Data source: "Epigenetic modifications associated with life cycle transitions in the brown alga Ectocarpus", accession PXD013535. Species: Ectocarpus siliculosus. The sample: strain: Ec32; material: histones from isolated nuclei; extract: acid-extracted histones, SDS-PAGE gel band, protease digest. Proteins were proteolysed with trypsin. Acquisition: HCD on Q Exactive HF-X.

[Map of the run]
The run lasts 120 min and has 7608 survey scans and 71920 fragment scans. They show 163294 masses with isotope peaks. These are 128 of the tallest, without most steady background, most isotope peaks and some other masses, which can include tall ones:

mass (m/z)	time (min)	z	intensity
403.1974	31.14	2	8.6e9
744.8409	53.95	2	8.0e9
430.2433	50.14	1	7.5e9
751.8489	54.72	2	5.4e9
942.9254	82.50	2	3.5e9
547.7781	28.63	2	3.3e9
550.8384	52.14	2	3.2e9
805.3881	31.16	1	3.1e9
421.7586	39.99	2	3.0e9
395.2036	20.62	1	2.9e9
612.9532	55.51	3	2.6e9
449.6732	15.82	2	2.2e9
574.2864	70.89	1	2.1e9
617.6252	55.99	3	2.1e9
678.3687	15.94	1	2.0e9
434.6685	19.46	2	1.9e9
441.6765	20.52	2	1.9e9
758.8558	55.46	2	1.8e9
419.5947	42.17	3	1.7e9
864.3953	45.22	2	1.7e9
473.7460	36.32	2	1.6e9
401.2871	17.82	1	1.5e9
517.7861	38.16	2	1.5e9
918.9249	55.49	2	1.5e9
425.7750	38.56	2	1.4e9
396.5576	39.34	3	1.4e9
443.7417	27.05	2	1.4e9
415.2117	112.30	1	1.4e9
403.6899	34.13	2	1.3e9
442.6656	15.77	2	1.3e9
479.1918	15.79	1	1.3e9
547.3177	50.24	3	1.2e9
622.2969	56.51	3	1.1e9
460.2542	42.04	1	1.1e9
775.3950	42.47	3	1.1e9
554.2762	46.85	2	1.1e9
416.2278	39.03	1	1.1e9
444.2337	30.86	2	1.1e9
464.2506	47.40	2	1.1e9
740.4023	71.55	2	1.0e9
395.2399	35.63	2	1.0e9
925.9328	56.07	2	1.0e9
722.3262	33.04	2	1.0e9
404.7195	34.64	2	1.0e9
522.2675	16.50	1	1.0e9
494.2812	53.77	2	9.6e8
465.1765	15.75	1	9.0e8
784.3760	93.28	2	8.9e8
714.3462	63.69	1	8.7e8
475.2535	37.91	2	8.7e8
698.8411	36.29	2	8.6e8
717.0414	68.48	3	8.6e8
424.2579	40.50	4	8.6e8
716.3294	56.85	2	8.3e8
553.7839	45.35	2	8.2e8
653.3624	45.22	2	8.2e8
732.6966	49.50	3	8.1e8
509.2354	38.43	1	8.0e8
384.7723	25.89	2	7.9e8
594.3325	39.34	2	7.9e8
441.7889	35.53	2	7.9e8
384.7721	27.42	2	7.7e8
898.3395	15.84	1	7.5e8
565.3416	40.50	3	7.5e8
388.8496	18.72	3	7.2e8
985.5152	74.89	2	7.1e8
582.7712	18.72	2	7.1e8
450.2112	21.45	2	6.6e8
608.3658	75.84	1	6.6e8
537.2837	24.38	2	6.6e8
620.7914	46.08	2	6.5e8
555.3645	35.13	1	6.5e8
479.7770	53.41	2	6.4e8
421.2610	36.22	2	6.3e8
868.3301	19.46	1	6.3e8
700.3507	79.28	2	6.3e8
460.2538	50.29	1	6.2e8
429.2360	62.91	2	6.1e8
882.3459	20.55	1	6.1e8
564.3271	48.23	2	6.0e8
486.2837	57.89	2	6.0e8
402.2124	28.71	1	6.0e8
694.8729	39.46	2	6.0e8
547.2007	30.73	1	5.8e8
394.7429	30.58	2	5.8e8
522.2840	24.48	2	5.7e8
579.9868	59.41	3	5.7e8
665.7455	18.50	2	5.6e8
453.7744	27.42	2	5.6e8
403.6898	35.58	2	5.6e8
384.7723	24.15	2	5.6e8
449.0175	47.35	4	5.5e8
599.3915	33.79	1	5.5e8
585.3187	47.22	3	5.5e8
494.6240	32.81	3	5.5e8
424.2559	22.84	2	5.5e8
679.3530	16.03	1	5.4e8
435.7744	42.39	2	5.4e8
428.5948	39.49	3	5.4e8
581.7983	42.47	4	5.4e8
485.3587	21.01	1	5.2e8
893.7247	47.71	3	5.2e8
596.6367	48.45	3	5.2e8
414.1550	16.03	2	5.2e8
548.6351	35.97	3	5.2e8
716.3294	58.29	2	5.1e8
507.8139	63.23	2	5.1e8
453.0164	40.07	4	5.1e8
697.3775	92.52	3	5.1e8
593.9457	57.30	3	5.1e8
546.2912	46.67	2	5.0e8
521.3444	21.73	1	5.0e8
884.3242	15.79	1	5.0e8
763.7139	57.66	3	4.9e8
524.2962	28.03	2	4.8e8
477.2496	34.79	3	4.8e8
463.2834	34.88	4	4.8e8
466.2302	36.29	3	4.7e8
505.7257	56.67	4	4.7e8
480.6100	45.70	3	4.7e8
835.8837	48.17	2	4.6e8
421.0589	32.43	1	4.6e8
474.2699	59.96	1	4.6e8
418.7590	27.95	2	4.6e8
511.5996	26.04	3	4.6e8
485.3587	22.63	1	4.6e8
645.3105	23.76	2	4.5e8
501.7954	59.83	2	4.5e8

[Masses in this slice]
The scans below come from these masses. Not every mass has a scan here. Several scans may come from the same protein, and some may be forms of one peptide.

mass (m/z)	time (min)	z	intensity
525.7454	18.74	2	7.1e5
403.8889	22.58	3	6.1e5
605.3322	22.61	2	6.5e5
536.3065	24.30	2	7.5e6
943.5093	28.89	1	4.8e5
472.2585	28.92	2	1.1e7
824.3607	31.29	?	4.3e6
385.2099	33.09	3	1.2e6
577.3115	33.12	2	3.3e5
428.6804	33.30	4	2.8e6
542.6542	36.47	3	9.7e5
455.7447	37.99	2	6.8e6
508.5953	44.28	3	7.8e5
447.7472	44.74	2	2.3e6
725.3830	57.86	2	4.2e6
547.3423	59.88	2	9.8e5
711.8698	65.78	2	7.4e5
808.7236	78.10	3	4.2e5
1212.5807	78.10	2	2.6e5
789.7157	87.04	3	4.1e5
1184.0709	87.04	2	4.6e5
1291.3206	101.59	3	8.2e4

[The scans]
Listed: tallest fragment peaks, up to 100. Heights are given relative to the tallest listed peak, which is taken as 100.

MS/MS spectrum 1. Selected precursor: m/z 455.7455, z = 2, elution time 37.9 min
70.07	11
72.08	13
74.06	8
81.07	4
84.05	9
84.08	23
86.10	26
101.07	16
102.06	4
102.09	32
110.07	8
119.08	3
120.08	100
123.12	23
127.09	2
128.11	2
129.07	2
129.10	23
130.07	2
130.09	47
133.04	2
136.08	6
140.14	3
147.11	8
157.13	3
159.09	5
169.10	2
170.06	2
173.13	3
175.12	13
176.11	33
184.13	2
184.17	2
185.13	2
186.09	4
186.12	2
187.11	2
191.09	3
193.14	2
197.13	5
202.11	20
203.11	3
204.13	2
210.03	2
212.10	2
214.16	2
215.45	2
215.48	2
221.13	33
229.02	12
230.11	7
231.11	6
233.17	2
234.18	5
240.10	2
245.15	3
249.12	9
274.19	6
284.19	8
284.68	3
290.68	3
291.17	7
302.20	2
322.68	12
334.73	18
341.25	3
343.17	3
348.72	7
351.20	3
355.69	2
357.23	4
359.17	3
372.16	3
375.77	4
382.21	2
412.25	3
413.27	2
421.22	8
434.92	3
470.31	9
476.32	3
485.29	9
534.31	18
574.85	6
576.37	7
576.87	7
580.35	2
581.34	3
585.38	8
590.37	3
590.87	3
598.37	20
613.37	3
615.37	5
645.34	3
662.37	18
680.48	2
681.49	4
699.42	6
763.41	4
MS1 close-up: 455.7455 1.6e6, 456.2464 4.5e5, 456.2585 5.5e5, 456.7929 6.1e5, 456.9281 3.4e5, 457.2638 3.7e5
Leading candidate: FTQLM[Oxidation]VR (confident)
Protein: UDP-glucose 6-dehydrogenase (UGD, D7FGR7)
Fragment annotation: 72.08 = imm V | 74.06 = imm T | 84.05 = imm Q-NH3 | 86.10 = imm L/I | 101.07 = imm Q | 120.08 = imm F | 175.12 = y1+ | 221.13 = a2+ | 231.11 = b2-H2O+ | 249.12 = b2+ | 274.19 = y2+ | 357.23 = y3-CH4SO+ | 359.17 = b3-H2O+ | 382.21 = y6++ | 421.22 = y3+ | 470.31 = y4-CH4SO+ | 534.31 = y4+ | 598.37 = y5-CH4SO+ | 645.34 = y5-NH3+ | 662.37 = y5+ | 699.42 = y6-CH4SO+ | 763.41 = y6+

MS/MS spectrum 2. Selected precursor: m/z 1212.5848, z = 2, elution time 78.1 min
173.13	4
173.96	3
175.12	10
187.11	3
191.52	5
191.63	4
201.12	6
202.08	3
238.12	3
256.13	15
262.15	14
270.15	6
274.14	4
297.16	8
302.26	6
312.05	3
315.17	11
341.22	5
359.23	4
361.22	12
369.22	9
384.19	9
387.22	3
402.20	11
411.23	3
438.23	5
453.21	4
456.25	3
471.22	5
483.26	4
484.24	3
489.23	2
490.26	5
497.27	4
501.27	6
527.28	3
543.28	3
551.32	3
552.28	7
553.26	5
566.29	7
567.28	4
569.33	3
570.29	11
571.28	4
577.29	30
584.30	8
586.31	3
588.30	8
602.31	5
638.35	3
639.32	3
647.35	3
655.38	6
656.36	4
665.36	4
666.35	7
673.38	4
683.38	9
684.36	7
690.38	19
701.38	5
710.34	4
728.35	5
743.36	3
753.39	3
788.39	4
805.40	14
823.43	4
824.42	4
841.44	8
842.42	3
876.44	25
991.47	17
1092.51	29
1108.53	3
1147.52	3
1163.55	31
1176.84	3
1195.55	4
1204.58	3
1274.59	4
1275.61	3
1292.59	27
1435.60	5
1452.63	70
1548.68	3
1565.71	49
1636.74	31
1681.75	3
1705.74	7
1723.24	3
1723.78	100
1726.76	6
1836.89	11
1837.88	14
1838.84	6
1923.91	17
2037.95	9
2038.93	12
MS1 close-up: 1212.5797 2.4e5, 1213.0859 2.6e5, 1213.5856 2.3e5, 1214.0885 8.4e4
Leading candidate: VSSINSISALC[Carbamidomethyl]EATDADISEVSR (confident)
Protein: UDP-glucose 6-dehydrogenase (UGD, D7FGR7)
Fragment annotation: 173.13 = SI-CO internal | 175.12 = y1+ | 187.11 = b2+ | 201.12 = SI internal | 202.08 = NS internal | 256.13 = b3-H2O+ | 262.15 = y2+ | 274.14 = b3+ | 297.16 = SIN-H2O internal | 315.17 = SIN internal | 361.22 = y3+ | 369.22 = b4-H2O+ | 387.22 = b4+ | 402.20 = SSIN internal | 483.26 = b5-H2O+ | 484.24 = b5-NH3+ | 490.26 = y4+ | 501.27 = b5+ | 570.29 = b6-H2O+ | 571.28 = b6-NH3+ | 577.29 = y5+ | 588.30 = b6+ | 683.38 = b7-H2O+ | 684.36 = b7-NH3+ | 690.38 = y6+ | 701.38 = b7+ | 805.40 = y7+ | 841.44 = b9-H2O+ | 842.42 = b9-NH3+ | 876.44 = y8+ | 991.47 = y9+ | 1092.51 = y10+ | 1163.55 = y11+ | 1274.59 = y12-H2O+ | 1292.59 = y12+ | 1435.60 = y13-NH3+ | 1452.63 = y13+ | 1548.68 = y14-NH3+ | 1565.71 = y14+ | 1636.74 = y15+ | 1723.78 = y16+ | 1923.91 = y18+ | 2037.95 = y19+

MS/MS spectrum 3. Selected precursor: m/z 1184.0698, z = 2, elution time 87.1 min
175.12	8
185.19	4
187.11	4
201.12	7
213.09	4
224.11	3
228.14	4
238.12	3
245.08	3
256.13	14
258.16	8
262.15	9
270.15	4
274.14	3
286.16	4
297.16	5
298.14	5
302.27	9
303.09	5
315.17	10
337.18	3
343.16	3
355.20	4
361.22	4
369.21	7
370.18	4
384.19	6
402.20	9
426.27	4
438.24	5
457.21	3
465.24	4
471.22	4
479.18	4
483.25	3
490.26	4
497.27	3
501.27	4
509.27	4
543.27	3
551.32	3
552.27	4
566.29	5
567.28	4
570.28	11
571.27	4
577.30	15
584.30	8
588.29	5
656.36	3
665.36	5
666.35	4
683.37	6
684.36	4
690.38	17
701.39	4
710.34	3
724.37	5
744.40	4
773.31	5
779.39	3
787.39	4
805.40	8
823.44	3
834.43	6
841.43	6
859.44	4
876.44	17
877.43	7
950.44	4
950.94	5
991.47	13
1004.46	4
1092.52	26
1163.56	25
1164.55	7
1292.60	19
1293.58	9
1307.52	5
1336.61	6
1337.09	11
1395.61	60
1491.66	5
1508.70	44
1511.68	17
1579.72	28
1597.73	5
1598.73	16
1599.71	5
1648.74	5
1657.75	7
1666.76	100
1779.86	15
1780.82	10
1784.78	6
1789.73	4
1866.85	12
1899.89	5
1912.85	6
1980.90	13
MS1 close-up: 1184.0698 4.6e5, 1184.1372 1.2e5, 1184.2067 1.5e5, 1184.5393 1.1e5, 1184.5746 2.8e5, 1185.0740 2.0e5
Against scan 2, the neutral mass is about 57.03 Da lighter. The peaks in common include scan 2's y5+, y6+, y7+, y8+, y9+, y10+, y11+ and y12+. Moved by the same mass: that scan's y13+ to 1395.61, y14+ to 1508.70, y15+ to 1579.72, y16+ to 1666.76, y18+ to 1866.85.
Leading candidate: VSSINSISALCEATDADISEVSR (confident)
Protein: UDP-glucose 6-dehydrogenase (UGD, D7FGR7)
Fragment annotation: 175.12 = y1+ | 187.11 = b2+ | 201.12 = SI internal | 228.14 = IN internal | 256.13 = b3-H2O+ | 262.15 = y2+ | 274.14 = b3+ | 297.16 = SIN-H2O internal | 315.17 = SIN internal | 361.22 = y3+ | 369.21 = b4-H2O+ | 402.20 = SSIN internal | 483.25 = b5-H2O+ | 490.26 = y4+ | 501.27 = b5+ | 570.28 = b6-H2O+ | 571.27 = b6-NH3+ | 577.30 = y5+ | 588.29 = b6+ | 683.37 = b7-H2O+ | 684.36 = b7-NH3+ | 690.38 = y6+ | 701.39 = b7+ | 787.39 = y7-H2O+ | 805.40 = y7+ | 841.43 = b9-H2O+ | 859.44 = b9+ | 876.44 = y8+ | 991.47 = y9+ | 1092.52 = y10+ | 1163.56 = y11+ | 1292.60 = y12+ | 1395.61 = y13+ | 1491.66 = y14-NH3+ | 1508.70 = y14+ | 1579.72 = y15+ | 1648.74 = y16-H2O+ | 1666.76 = y16+ | 1779.86 = y17+ | 1866.85 = y18+ | 1980.90 = y19+

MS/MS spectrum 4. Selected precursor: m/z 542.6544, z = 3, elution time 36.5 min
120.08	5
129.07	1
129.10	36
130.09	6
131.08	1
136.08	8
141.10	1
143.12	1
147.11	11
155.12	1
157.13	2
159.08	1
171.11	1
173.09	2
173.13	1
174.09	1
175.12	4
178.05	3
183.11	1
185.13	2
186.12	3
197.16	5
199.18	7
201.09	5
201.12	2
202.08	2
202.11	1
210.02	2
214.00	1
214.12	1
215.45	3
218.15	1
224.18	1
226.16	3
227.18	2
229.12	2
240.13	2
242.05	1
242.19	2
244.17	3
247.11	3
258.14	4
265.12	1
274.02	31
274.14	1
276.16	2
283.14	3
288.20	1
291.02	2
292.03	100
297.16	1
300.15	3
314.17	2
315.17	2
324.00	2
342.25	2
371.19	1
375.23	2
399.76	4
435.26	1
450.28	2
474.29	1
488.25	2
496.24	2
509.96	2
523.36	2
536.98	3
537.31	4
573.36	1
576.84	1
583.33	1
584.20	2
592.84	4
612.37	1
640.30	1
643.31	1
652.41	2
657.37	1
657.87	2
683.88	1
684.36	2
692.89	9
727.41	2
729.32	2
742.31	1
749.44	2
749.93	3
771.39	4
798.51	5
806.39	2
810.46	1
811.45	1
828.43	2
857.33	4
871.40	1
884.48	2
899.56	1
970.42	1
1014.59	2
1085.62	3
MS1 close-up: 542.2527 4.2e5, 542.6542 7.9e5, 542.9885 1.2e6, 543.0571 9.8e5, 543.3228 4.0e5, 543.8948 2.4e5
Leading candidate: KIAEVADTPKVVVEK (confident)
Protein: UDP-glucose 6-dehydrogenase (UGD, D7FGR7)
Fragment annotation: 129.10 = y1-H2O+ | 130.09 = y1-NH3+ | 147.11 = y1+ | 224.18 = b2-H2O+ | 242.19 = b2+ | 258.14 = y2-H2O+ | 276.16 = y2+ | 375.23 = y3+ | 399.76 = y7++ | 450.28 = y8++ | 474.29 = y4+ | 536.98 = prec-NH3+++ | 537.31 = prec-NH3+++ iso1 | 573.36 = y5+ | 576.84 = b11++ | 592.84 = y11++ | 612.37 = b6+ | 657.37 = y12++ | 683.88 = y13-H2O++ | 684.36 = y13-NH3++ | 692.89 = y13++ | 727.41 = b7+ | 749.44 = y14++ | 798.51 = y7+ | 899.56 = y8+ | 1014.59 = y9+ | 1085.62 = y10+

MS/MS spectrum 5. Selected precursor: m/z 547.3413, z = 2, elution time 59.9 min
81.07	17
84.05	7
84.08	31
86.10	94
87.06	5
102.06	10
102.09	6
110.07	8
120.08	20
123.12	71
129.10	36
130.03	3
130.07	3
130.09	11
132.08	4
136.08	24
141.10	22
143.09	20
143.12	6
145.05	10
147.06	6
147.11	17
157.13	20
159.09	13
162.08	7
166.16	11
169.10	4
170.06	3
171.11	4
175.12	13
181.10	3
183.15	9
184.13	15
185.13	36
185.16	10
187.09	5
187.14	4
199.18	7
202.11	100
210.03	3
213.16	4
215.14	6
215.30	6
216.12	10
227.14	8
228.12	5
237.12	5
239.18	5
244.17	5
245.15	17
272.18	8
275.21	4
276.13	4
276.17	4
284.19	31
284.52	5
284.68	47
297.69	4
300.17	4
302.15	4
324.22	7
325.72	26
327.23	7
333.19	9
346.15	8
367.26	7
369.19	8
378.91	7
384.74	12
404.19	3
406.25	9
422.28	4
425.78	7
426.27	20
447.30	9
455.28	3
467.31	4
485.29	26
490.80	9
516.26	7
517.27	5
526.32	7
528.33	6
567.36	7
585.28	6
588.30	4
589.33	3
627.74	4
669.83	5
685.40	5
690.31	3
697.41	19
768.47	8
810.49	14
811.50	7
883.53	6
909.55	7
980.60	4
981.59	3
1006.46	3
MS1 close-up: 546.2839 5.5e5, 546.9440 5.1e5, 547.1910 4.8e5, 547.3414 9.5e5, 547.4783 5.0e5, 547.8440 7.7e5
Leading candidate: IAVLGFAFKK (confident)
Protein: UDP-glucose 6-dehydrogenase (UGD, D7FGR7)
Fragment annotation: 84.08 = imm K-NH3 | 86.10 = imm L/I | 120.08 = imm F | 129.10 = y1-H2O+ | 130.09 = y1-NH3+ | 147.11 = y1+ | 157.13 = a2+ | 185.13 = b2+ | 275.21 = y2+ | 276.13 = GFA internal | 422.28 = y3+ | 455.28 = y8++ | 490.80 = y9++ | 697.41 = y6+ | 810.49 = y7+ | 909.55 = y8+ | 980.60 = y9+

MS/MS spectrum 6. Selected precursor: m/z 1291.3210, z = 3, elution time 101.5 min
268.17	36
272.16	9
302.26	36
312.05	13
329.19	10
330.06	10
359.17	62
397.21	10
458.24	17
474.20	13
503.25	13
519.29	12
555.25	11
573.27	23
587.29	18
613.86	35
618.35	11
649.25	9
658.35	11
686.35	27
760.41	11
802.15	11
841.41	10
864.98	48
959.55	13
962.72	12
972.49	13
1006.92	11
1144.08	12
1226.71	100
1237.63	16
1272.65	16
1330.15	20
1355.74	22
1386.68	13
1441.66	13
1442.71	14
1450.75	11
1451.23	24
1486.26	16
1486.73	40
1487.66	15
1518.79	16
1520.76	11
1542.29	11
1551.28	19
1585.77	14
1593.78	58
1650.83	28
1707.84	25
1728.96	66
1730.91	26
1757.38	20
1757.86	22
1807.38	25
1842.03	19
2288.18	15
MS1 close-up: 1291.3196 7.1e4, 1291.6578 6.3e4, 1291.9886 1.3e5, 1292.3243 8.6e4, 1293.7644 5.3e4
Leading candidate: VC[Carbamidomethyl]VVDISQAQIDAWNTDDLPIYEPGLLEVVKESR (confident)
Protein: UDP-glucose 6-dehydrogenase (UGD, D7FGR7)
Fragment annotation: 268.17 = PGL internal | 359.17 = b3+ | 458.24 = b4+ | 474.20 = C[Carbamidomethyl]VVD internal | 503.25 = PIYE internal | 519.29 = y4+ | 555.25 = b5-H2O+ | 573.27 = b5+ | 613.86 = y11++ | 618.35 = y5+ | 658.35 = a6+ | 686.35 = b6+ | 864.98 = y15++ | 959.55 = y8+ | 972.49 = b9+ | 1144.08 = y20++ | 1226.71 = y11+ | 1272.65 = y22++ | 1330.15 = y23++ | 1355.74 = y12+ | 1386.68 = y24++ | 1450.75 = y25++ | 1486.26 = y26++ | 1518.79 = y13+ | 1585.77 = b14+ | 1593.78 = y28++ | 1707.84 = y30++ | 1728.96 = y15+ | 1757.38 = y31++ | 1842.03 = y16+

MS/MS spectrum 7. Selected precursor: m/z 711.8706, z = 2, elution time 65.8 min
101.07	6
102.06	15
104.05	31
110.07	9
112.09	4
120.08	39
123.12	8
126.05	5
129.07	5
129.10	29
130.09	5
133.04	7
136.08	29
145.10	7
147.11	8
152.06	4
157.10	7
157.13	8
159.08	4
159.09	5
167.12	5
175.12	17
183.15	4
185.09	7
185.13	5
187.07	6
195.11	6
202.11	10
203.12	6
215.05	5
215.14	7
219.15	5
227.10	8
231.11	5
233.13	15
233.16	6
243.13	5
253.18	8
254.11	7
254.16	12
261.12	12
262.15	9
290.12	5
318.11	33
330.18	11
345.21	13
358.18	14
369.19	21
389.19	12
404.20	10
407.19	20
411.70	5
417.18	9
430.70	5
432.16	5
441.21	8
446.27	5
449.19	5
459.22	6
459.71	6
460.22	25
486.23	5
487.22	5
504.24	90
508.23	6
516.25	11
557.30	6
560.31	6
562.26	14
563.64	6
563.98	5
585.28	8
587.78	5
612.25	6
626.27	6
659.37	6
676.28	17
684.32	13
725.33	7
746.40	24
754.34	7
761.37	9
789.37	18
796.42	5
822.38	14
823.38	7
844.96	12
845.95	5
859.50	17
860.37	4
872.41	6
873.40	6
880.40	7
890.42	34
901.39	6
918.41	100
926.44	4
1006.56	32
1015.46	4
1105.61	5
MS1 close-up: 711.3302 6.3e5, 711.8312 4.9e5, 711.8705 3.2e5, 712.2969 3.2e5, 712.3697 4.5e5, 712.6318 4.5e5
Leading candidate: ADMVFISVNTPTK (confident)
Protein: UDP-glucose 6-dehydrogenase (UGD, D7FGR7)
Fragment annotation: 104.05 = imm M | 120.08 = imm F | 129.10 = y1-H2O+ | 130.09 = y1-NH3+ | 147.11 = y1+ | 159.08 = a2+ | 187.07 = b2+ | 290.12 = a3+ | 318.11 = b3+ | 345.21 = y3+ | 389.19 = a4+ | 417.18 = b4+ | 446.27 = y4+ | 560.31 = y5+ | 659.37 = y6+ | 746.40 = y7+ | 859.50 = y8+ | 1006.56 = y9+ | 1105.61 = y10+

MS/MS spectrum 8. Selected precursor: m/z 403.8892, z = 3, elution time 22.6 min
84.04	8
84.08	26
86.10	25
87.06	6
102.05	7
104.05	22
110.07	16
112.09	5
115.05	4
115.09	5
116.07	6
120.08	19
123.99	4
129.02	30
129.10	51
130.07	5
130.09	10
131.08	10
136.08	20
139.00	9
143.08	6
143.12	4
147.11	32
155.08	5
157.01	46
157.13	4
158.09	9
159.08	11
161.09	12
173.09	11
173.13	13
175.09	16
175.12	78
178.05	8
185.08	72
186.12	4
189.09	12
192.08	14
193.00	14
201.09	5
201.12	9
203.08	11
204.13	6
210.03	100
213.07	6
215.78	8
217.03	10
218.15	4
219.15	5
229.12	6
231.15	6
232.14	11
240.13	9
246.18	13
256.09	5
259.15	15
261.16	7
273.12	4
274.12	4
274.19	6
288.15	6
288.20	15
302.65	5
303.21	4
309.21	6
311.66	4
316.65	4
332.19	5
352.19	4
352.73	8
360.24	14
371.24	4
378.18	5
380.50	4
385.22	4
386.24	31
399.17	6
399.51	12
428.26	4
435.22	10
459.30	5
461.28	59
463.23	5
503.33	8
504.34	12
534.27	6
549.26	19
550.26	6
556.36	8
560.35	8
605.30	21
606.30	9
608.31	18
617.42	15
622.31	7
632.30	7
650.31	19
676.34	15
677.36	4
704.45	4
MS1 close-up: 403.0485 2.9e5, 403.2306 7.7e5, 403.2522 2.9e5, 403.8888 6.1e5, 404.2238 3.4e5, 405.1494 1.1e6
Leading candidate: RMFNTVTGKR (confident)
Protein: UDP-glucose 6-dehydrogenase (UGD, D7FGR7)
Fragment annotation: 84.08 = imm K-NH3 | 87.06 = imm N | 104.05 = imm M | 112.09 = imm R-NH3 | 120.08 = imm F | 158.09 = y1-NH3+ | 175.12 = y1+ | 231.15 = y4++ | 259.15 = y7+++ | 288.15 = b2+ | 303.21 = y2+ | 316.65 = b5-H2O++ | 360.24 = y3+ | 386.24 = VTGK internal | 435.22 = b3+ | 461.28 = y4+ | 549.26 = b4+ | 560.35 = y5+ | 632.30 = b5-H2O+ | 650.31 = b5+
Likely interfering peptide: MAAAMAGGK [z=2] - 147.11 = y1+ | 203.08 = b2+ | 204.13 = y2+ | 261.16 = y3+ | 274.12 = b3+ | 332.19 = y4+ | 463.23 = y5+ | 534.27 = y6+ | 605.30 = y7+ | 676.34 = y8+

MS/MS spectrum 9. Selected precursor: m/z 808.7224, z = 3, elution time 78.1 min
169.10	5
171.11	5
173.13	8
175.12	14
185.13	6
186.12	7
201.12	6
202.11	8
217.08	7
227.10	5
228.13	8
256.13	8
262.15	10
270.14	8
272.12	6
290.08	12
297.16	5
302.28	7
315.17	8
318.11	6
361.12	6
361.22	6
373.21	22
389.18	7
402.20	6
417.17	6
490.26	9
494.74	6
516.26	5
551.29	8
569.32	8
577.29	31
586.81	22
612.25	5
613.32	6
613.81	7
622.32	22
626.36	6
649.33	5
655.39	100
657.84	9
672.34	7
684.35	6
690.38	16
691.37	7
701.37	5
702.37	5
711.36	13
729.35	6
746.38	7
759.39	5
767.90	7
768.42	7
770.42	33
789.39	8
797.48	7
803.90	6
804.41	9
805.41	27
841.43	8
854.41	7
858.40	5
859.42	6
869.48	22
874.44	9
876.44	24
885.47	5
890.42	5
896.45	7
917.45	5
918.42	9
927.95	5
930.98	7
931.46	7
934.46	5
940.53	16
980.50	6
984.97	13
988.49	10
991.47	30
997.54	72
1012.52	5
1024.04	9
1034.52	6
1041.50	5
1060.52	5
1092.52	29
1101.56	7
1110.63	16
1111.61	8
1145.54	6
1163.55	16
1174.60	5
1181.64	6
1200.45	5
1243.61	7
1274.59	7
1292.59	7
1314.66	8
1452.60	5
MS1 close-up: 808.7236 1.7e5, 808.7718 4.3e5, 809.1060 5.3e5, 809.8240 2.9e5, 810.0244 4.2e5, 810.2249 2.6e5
Same neutral mass as scan 2, at another charge and at about the same time. Recurring here: that scan's y5+, y6+, y7+, y8+, y9+, y10+, y11+ and y12+.
Leading candidate: VSSINSISALC[Carbamidomethyl]EATDADISEVSR (confident)
Protein: UDP-glucose 6-dehydrogenase (UGD, D7FGR7)
Fragment annotation: 169.10 = b2-H2O+ | 175.12 = y1+ | 256.13 = b3-H2O+ | 262.15 = y2+ | 297.16 = SIN-H2O internal | 315.17 = SIN internal | 361.12 = C[Carbamidomethyl]EA internal | 361.22 = y3+ | 402.20 = SSIN internal | 490.26 = y4+ | 577.29 = y5+ | 684.35 = b7-NH3+ | 690.38 = y6+ | 701.37 = b7+ | 805.41 = y7+ | 859.42 = y8-NH3+ | 876.44 = y8+ | 991.47 = y9+ | 1092.52 = y10+ | 1145.54 = y11-H2O+ | 1163.55 = y11+ | 1243.61 = b12-H2O+ | 1274.59 = y12-H2O+ | 1292.59 = y12+
Likely interfering peptide: STTWANKQALAAAIGAVDPALAQR [z=3] - 655.39 = y6+ | 770.42 = y7+ | 789.39 = b7+ | 869.48 = y8+ | 917.45 = b8+ | 940.53 = y9+ | 988.49 = b9+ | 997.54 = y10+ | 1110.63 = y11+

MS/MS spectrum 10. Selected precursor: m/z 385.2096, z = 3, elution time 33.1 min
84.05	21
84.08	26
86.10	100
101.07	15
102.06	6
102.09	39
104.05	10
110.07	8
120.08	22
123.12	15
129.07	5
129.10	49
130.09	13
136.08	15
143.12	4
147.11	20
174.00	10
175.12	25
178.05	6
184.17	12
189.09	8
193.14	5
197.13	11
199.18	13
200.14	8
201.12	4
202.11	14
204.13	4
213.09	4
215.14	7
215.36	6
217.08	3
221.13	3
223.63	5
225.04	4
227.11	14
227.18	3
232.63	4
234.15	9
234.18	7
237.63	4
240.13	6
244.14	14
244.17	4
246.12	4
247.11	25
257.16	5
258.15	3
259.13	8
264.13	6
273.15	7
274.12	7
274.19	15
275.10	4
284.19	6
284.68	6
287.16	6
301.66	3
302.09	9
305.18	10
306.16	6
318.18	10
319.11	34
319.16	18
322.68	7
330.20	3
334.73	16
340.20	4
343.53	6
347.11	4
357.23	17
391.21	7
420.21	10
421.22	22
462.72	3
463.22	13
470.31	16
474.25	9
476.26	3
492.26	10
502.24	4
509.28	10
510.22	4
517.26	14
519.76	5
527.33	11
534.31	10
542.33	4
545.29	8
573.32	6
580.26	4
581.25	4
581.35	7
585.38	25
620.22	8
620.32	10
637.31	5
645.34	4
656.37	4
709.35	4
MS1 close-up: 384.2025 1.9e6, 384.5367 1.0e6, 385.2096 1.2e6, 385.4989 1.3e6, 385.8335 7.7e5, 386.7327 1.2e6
Relative to scan 1, the neutral mass is about 243.13 Da heavier. Shared peaks include that scan's y1+, y2+, y3+ and y4+. Shifted by that mass: scan 1's b2+ to 492.26 (b4+ here).
Leading candidate: SRFTQLM[Oxidation]VR (confident)
Protein: UDP-glucose 6-dehydrogenase (UGD, D7FGR7)
Fragment annotation: 84.05 = imm Q-NH3 | 86.10 = imm L/I | 101.07 = imm Q | 104.05 = imm M | 120.08 = imm F | 175.12 = y1+ | 227.11 = b2-NH3+ | 237.63 = b4-H2O++ | 244.14 = b2+ | 257.16 = y2-NH3+ | 274.19 = y2+ | 301.66 = b5-H2O++ | 357.23 = y3-CH4SO+ | 391.21 = b3+ | 421.22 = y3+ | 470.31 = y4-CH4SO+ | 474.25 = b4-H2O+ | 492.26 = b4+ | 534.31 = y4+ | 620.32 = b5+ | 645.34 = y5-NH3+

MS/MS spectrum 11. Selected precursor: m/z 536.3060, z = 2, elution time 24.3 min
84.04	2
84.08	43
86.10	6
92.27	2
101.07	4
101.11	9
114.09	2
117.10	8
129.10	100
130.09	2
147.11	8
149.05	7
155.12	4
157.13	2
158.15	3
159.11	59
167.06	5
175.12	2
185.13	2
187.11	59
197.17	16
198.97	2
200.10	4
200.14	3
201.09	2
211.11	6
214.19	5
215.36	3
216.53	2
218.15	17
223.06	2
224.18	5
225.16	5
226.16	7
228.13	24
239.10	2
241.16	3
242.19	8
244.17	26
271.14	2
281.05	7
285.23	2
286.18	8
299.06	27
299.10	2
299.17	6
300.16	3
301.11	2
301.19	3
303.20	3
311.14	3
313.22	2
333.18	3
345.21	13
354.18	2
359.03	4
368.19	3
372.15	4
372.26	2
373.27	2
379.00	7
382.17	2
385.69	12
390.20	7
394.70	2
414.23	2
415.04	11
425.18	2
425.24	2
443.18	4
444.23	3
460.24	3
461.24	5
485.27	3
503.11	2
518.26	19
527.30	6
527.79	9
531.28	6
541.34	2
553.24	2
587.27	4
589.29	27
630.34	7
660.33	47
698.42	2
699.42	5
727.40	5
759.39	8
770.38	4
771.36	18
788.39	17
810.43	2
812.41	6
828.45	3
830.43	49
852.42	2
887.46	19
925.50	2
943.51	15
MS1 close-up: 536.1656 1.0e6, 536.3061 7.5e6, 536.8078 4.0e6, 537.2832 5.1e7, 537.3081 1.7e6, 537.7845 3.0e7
Compared with scan 4, this peptide measures about 554.34 Da lighter. Recurring here: that scan's b2+, b7+ and y1+. Moved by the same mass: scan 4's y7+ to 244.17 (y2+ here), y8+ to 345.21 (y3+ here), y9+ to 460.24 (y4+ here), y10+ to 531.28 (y5+ here).
Leading candidate: KIAEVADTPK (confident)
Protein: UDP-glucose 6-dehydrogenase (UGD, D7FGR7)
Fragment annotation: 84.04 = imm E-H2O | 84.08 = imm K-NH3 | 86.10 = imm L/I | 101.11 = a1+ | 129.10 = y1-H2O+ | 130.09 = y1-NH3+ | 147.11 = y1+ | 214.19 = a2+ | 224.18 = b2-H2O+ | 225.16 = b2-NH3+ | 226.16 = y2-H2O+ | 242.19 = b2+ | 244.17 = y2+ | 285.23 = a3+ | 300.16 = AEV internal | 313.22 = b3+ | 345.21 = y3+ | 425.24 = b4-NH3+ | 460.24 = y4+ | 527.30 = prec-H2O++ | 527.79 = prec-NH3++ | 531.28 = y5+ | 541.34 = b5+ | 630.34 = y6+ | 727.40 = b7+ | 759.39 = y7+ | 810.43 = b8-H2O+ | 812.41 = y8-H2O+ | 828.45 = b8+ | 830.43 = y8+ | 925.50 = b9+ | 943.51 = y9+
Likely interfering peptide: SVVQAAGAGDAK [z=2] - 187.11 = b2+ | 218.15 = y2+ | 286.18 = b3+ | 333.18 = y3+ | 390.20 = y4+ | 414.23 = b4+ | 461.24 = y5+ | 485.27 = b5+ | 518.26 = y6+ | 589.29 = y7+ | 660.33 = y8+ | 788.39 = y9+ | 887.46 = y10+

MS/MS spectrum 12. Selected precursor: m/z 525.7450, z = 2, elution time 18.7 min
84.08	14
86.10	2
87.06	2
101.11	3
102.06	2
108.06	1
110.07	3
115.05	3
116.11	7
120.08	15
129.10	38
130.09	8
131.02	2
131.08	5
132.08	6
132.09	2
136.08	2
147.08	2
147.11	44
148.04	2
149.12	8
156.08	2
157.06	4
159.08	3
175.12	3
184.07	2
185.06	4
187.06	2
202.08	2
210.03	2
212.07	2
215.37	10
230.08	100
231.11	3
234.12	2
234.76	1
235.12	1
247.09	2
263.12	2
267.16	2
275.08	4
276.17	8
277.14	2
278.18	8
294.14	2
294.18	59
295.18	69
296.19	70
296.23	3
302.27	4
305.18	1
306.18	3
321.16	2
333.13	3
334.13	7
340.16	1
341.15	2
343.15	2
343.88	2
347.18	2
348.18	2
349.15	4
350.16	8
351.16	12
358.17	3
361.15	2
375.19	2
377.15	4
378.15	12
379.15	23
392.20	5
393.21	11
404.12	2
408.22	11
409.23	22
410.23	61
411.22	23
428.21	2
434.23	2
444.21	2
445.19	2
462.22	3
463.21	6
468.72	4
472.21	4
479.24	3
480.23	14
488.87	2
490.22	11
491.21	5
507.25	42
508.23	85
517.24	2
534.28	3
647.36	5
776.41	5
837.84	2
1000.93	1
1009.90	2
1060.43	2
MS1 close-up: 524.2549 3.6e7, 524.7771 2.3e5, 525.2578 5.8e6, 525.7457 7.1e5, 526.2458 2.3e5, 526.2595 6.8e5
Leading candidate: NC[Carbamidomethyl]ELC[Carbamidomethyl]ARK (probable)
Protein: UDP-glucose 6-dehydrogenase (UGD, D7FGR7)
Fragment annotation: 84.08 = imm K-NH3 | 86.10 = imm L/I | 87.06 = a1+ | 101.11 = imm K | 102.06 = imm E | 129.10 = y1-H2O+ | 130.09 = y1-NH3+ | 147.11 = y1+ | 247.09 = a2+ | 275.08 = b2+ | 404.12 = b3+ | 468.72 = y7++ | 517.24 = prec-NH3++ | 534.28 = y4+ | 647.36 = y5+ | 776.41 = y6+

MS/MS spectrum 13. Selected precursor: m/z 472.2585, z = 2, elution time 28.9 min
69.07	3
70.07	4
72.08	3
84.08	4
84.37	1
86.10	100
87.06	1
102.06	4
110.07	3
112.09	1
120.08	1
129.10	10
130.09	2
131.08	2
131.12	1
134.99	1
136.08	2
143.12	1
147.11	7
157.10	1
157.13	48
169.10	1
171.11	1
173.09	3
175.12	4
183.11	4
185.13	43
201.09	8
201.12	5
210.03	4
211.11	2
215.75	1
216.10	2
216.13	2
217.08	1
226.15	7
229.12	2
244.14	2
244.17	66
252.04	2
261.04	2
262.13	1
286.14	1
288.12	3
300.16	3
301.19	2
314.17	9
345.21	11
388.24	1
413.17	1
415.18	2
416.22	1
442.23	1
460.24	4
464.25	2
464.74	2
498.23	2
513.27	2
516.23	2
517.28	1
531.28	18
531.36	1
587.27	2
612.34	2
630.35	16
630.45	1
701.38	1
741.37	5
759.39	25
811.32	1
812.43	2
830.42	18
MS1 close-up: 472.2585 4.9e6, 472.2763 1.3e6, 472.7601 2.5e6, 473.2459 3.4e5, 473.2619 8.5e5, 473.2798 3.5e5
Against scan 11, the neutral mass is about 128.10 Da lighter. Recurring here: that scan's y1+, y2+, y3+, y4+, y5+, y6+, y7+ and y8+. Moved by the same mass: scan 11's b3+ to 185.13 (b2+ here).
Leading candidate: IAEVADTPK (confident)
Protein: UDP-glucose 6-dehydrogenase (UGD, D7FGR7)
Fragment annotation: 70.07 = imm P | 72.08 = imm V | 84.08 = imm K-NH3 | 86.10 = imm L/I | 102.06 = imm E | 129.10 = y1-H2O+ | 130.09 = y1-NH3+ | 143.12 = VA-CO internal | 147.11 = y1+ | 157.13 = a2+ | 171.11 = VA internal | 173.09 = AE-CO internal | 185.13 = b2+ | 201.09 = AE internal | 201.12 = EV-CO internal | 211.11 = EV-H2O internal | 217.08 = DT internal | 226.15 = y2-H2O+ | 229.12 = EV internal | 244.17 = y2+ | 288.12 = ADT internal | 300.16 = AEV internal | 314.17 = b3+ | 345.21 = y3+ | 415.18 = EVAD internal | 442.23 = y4-H2O+ | 460.24 = y4+ | 513.27 = y5-H2O+ | 531.28 = y5+ | 612.34 = y6-H2O+ | 630.35 = y6+ | 759.39 = y7+ | 830.42 = y8+

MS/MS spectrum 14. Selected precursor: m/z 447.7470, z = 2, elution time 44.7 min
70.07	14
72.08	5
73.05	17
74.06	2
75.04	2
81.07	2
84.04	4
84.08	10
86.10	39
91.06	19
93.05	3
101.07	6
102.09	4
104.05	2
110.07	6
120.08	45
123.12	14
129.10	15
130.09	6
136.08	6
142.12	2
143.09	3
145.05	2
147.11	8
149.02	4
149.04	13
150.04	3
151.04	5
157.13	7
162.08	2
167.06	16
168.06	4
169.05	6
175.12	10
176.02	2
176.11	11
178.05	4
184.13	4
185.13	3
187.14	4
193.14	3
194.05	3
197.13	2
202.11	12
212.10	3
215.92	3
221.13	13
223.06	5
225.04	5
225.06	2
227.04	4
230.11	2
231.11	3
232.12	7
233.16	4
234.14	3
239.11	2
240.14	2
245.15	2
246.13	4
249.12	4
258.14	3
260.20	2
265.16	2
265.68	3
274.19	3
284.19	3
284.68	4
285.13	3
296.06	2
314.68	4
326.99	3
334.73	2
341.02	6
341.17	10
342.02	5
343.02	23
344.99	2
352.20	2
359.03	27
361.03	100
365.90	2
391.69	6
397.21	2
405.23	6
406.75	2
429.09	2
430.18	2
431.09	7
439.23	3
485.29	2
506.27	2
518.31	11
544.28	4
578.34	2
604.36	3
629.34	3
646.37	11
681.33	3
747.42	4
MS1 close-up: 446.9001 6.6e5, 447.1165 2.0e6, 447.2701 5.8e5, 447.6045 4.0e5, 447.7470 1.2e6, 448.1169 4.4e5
Relative to scan 1, this peptide measures about 16.00 Da lighter. Recurring here: that scan's b2+, y1+ and y2+. Shifted by that mass: that scan's y3+ to 405.23, y4+ to 518.31, y5+ to 646.37, y6+ to 747.42.
Leading candidate: FTQLMVR (confident)
Protein: UDP-glucose 6-dehydrogenase (UGD, D7FGR7)
Fragment annotation: 72.08 = imm V | 74.06 = imm T | 84.04 = imm Q-NH3 | 86.10 = imm L/I | 101.07 = imm Q | 104.05 = imm M | 120.08 = imm F | 175.12 = y1+ | 221.13 = a2+ | 231.11 = b2-H2O+ | 249.12 = b2+ | 274.19 = y2+ | 405.23 = y3+ | 439.23 = prec-NH3++ | 518.31 = y4+ | 629.34 = y5-NH3+ | 646.37 = y5+ | 747.42 = y6+

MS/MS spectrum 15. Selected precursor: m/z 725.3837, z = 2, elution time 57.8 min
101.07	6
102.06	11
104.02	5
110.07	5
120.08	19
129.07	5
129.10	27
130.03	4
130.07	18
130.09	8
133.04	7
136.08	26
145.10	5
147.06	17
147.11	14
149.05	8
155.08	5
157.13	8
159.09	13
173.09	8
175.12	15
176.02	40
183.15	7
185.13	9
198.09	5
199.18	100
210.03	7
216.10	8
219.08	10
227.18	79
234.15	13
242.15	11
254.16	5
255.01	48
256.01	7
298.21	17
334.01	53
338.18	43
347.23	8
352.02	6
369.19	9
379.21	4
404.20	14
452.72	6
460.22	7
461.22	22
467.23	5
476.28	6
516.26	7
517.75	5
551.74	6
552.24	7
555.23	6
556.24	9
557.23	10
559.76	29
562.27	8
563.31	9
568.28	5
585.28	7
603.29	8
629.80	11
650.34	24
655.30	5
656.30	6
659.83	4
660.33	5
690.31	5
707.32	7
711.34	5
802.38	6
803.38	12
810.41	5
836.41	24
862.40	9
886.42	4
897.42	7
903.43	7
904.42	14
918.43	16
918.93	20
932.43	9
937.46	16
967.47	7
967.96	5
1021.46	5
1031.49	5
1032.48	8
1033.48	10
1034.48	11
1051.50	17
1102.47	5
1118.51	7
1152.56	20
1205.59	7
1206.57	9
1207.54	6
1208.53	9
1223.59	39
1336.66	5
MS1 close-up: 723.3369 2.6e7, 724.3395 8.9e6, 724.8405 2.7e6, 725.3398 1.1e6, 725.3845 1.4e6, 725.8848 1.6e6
Leading candidate: ILATNTWSSELSK (confident)
Protein: UDP-glucose 6-dehydrogenase (UGD, D7FGR7)
Fragment annotation: 102.06 = imm E | 129.10 = y1-H2O+ | 130.09 = y1-NH3+ | 147.11 = y1+ | 159.09 = imm W | 199.18 = a2+ | 227.18 = b2+ | 234.15 = y2+ | 298.21 = b3+ | 347.23 = y3+ | 476.28 = y4+ | 517.75 = y9-NH3++ | 563.31 = y5+ | 603.29 = y11-H2O++ | 650.34 = y6+ | 659.83 = y12-H2O++ | 660.33 = y12-NH3++ | 836.41 = y7+ | 937.46 = y8+ | 1034.48 = y9-NH3+ | 1051.50 = y9+ | 1152.56 = y10+ | 1205.59 = y11-H2O+ | 1206.57 = y11-NH3+ | 1223.59 = y11+

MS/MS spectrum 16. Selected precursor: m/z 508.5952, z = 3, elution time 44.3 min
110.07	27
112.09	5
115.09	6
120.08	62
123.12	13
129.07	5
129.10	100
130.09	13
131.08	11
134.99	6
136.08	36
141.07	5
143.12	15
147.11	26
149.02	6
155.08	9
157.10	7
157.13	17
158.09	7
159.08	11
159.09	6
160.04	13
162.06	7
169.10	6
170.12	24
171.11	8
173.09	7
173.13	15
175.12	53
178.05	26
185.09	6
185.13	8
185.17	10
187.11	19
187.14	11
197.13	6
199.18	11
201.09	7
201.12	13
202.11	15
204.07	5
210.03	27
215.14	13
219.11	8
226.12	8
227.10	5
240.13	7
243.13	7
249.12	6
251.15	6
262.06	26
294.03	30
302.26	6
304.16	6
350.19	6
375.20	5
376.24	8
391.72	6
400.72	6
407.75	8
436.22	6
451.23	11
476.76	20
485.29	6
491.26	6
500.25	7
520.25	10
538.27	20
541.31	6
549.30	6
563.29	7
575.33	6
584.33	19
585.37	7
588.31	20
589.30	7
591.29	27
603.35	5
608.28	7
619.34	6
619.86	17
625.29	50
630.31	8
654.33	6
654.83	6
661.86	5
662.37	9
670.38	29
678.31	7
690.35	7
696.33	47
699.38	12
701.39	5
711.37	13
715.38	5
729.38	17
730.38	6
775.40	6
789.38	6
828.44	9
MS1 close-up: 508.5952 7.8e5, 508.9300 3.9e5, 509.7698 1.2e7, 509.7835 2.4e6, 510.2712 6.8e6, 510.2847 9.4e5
Leading candidate: VKAEVDSVASSFER (confident)
Protein: Uncharacterized protein (Esi_0014_0141, D8LEY4)
Fragment annotation: 112.09 = imm R-NH3 | 120.08 = imm F | 158.09 = y1-NH3+ | 175.12 = y1+ | 226.12 = y3++ | 304.16 = y2+ | 451.23 = y3+ | 520.25 = y4-H2O+ | 538.27 = y4+ | 625.29 = y5+ | 678.31 = y6-H2O+ | 696.33 = y6+ | 711.37 = b7-H2O+ | 729.38 = b7+ | 828.44 = b8+

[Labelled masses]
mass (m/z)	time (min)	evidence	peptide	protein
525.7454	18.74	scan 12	NC[Carbamidomethyl]ELC[Carbamidomethyl]ARK	UGD
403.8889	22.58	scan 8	RMFNTVTGKR	UGD
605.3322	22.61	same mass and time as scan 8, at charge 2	RMFNTVTGKR	UGD
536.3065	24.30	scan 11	KIAEVADTPK	UGD
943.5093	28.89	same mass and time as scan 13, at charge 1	IAEVADTPK	UGD
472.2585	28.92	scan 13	IAEVADTPK	UGD
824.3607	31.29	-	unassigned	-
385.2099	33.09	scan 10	SRFTQLM[Oxidation]VR	UGD
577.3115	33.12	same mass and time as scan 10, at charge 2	SRFTQLM[Oxidation]VR	UGD
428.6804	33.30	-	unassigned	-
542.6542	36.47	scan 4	KIAEVADTPKVVVEK	UGD
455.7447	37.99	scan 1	FTQLM[Oxidation]VR	UGD
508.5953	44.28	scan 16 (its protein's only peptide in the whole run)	VKAEVDSVASSFER	Uncharacterized protein (D8LEY4) (rests on one peptide)
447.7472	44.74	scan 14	FTQLMVR	UGD
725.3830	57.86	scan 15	ILATNTWSSELSK	UGD
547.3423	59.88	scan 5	IAVLGFAFKK	UGD
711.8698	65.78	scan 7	ADMVFISVNTPTK	UGD
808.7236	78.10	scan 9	VSSINSISALC[Carbamidomethyl]EATDADISEVSR	UGD
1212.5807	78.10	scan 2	VSSINSISALC[Carbamidomethyl]EATDADISEVSR	UGD
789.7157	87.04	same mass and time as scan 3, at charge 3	VSSINSISALCEATDADISEVSR	UGD
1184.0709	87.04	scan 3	VSSINSISALCEATDADISEVSR	UGD
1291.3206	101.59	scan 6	VC[Carbamidomethyl]VVDISQAQIDAWNTDDLPIYEPGLLEVVKESR	UGD

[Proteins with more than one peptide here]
- Scans 1, 2, 3, 4, 5, 6, 7, 8, 9, 10, 11, 12, 13, 14 and 15: 12 peptides of UDP-glucose 6-dehydrogenase (UGD, D7FGR7). These scans cover residues 23-56, 73-85, 99-120, 198-210, 221-243 and 302-330 of its 466 residues.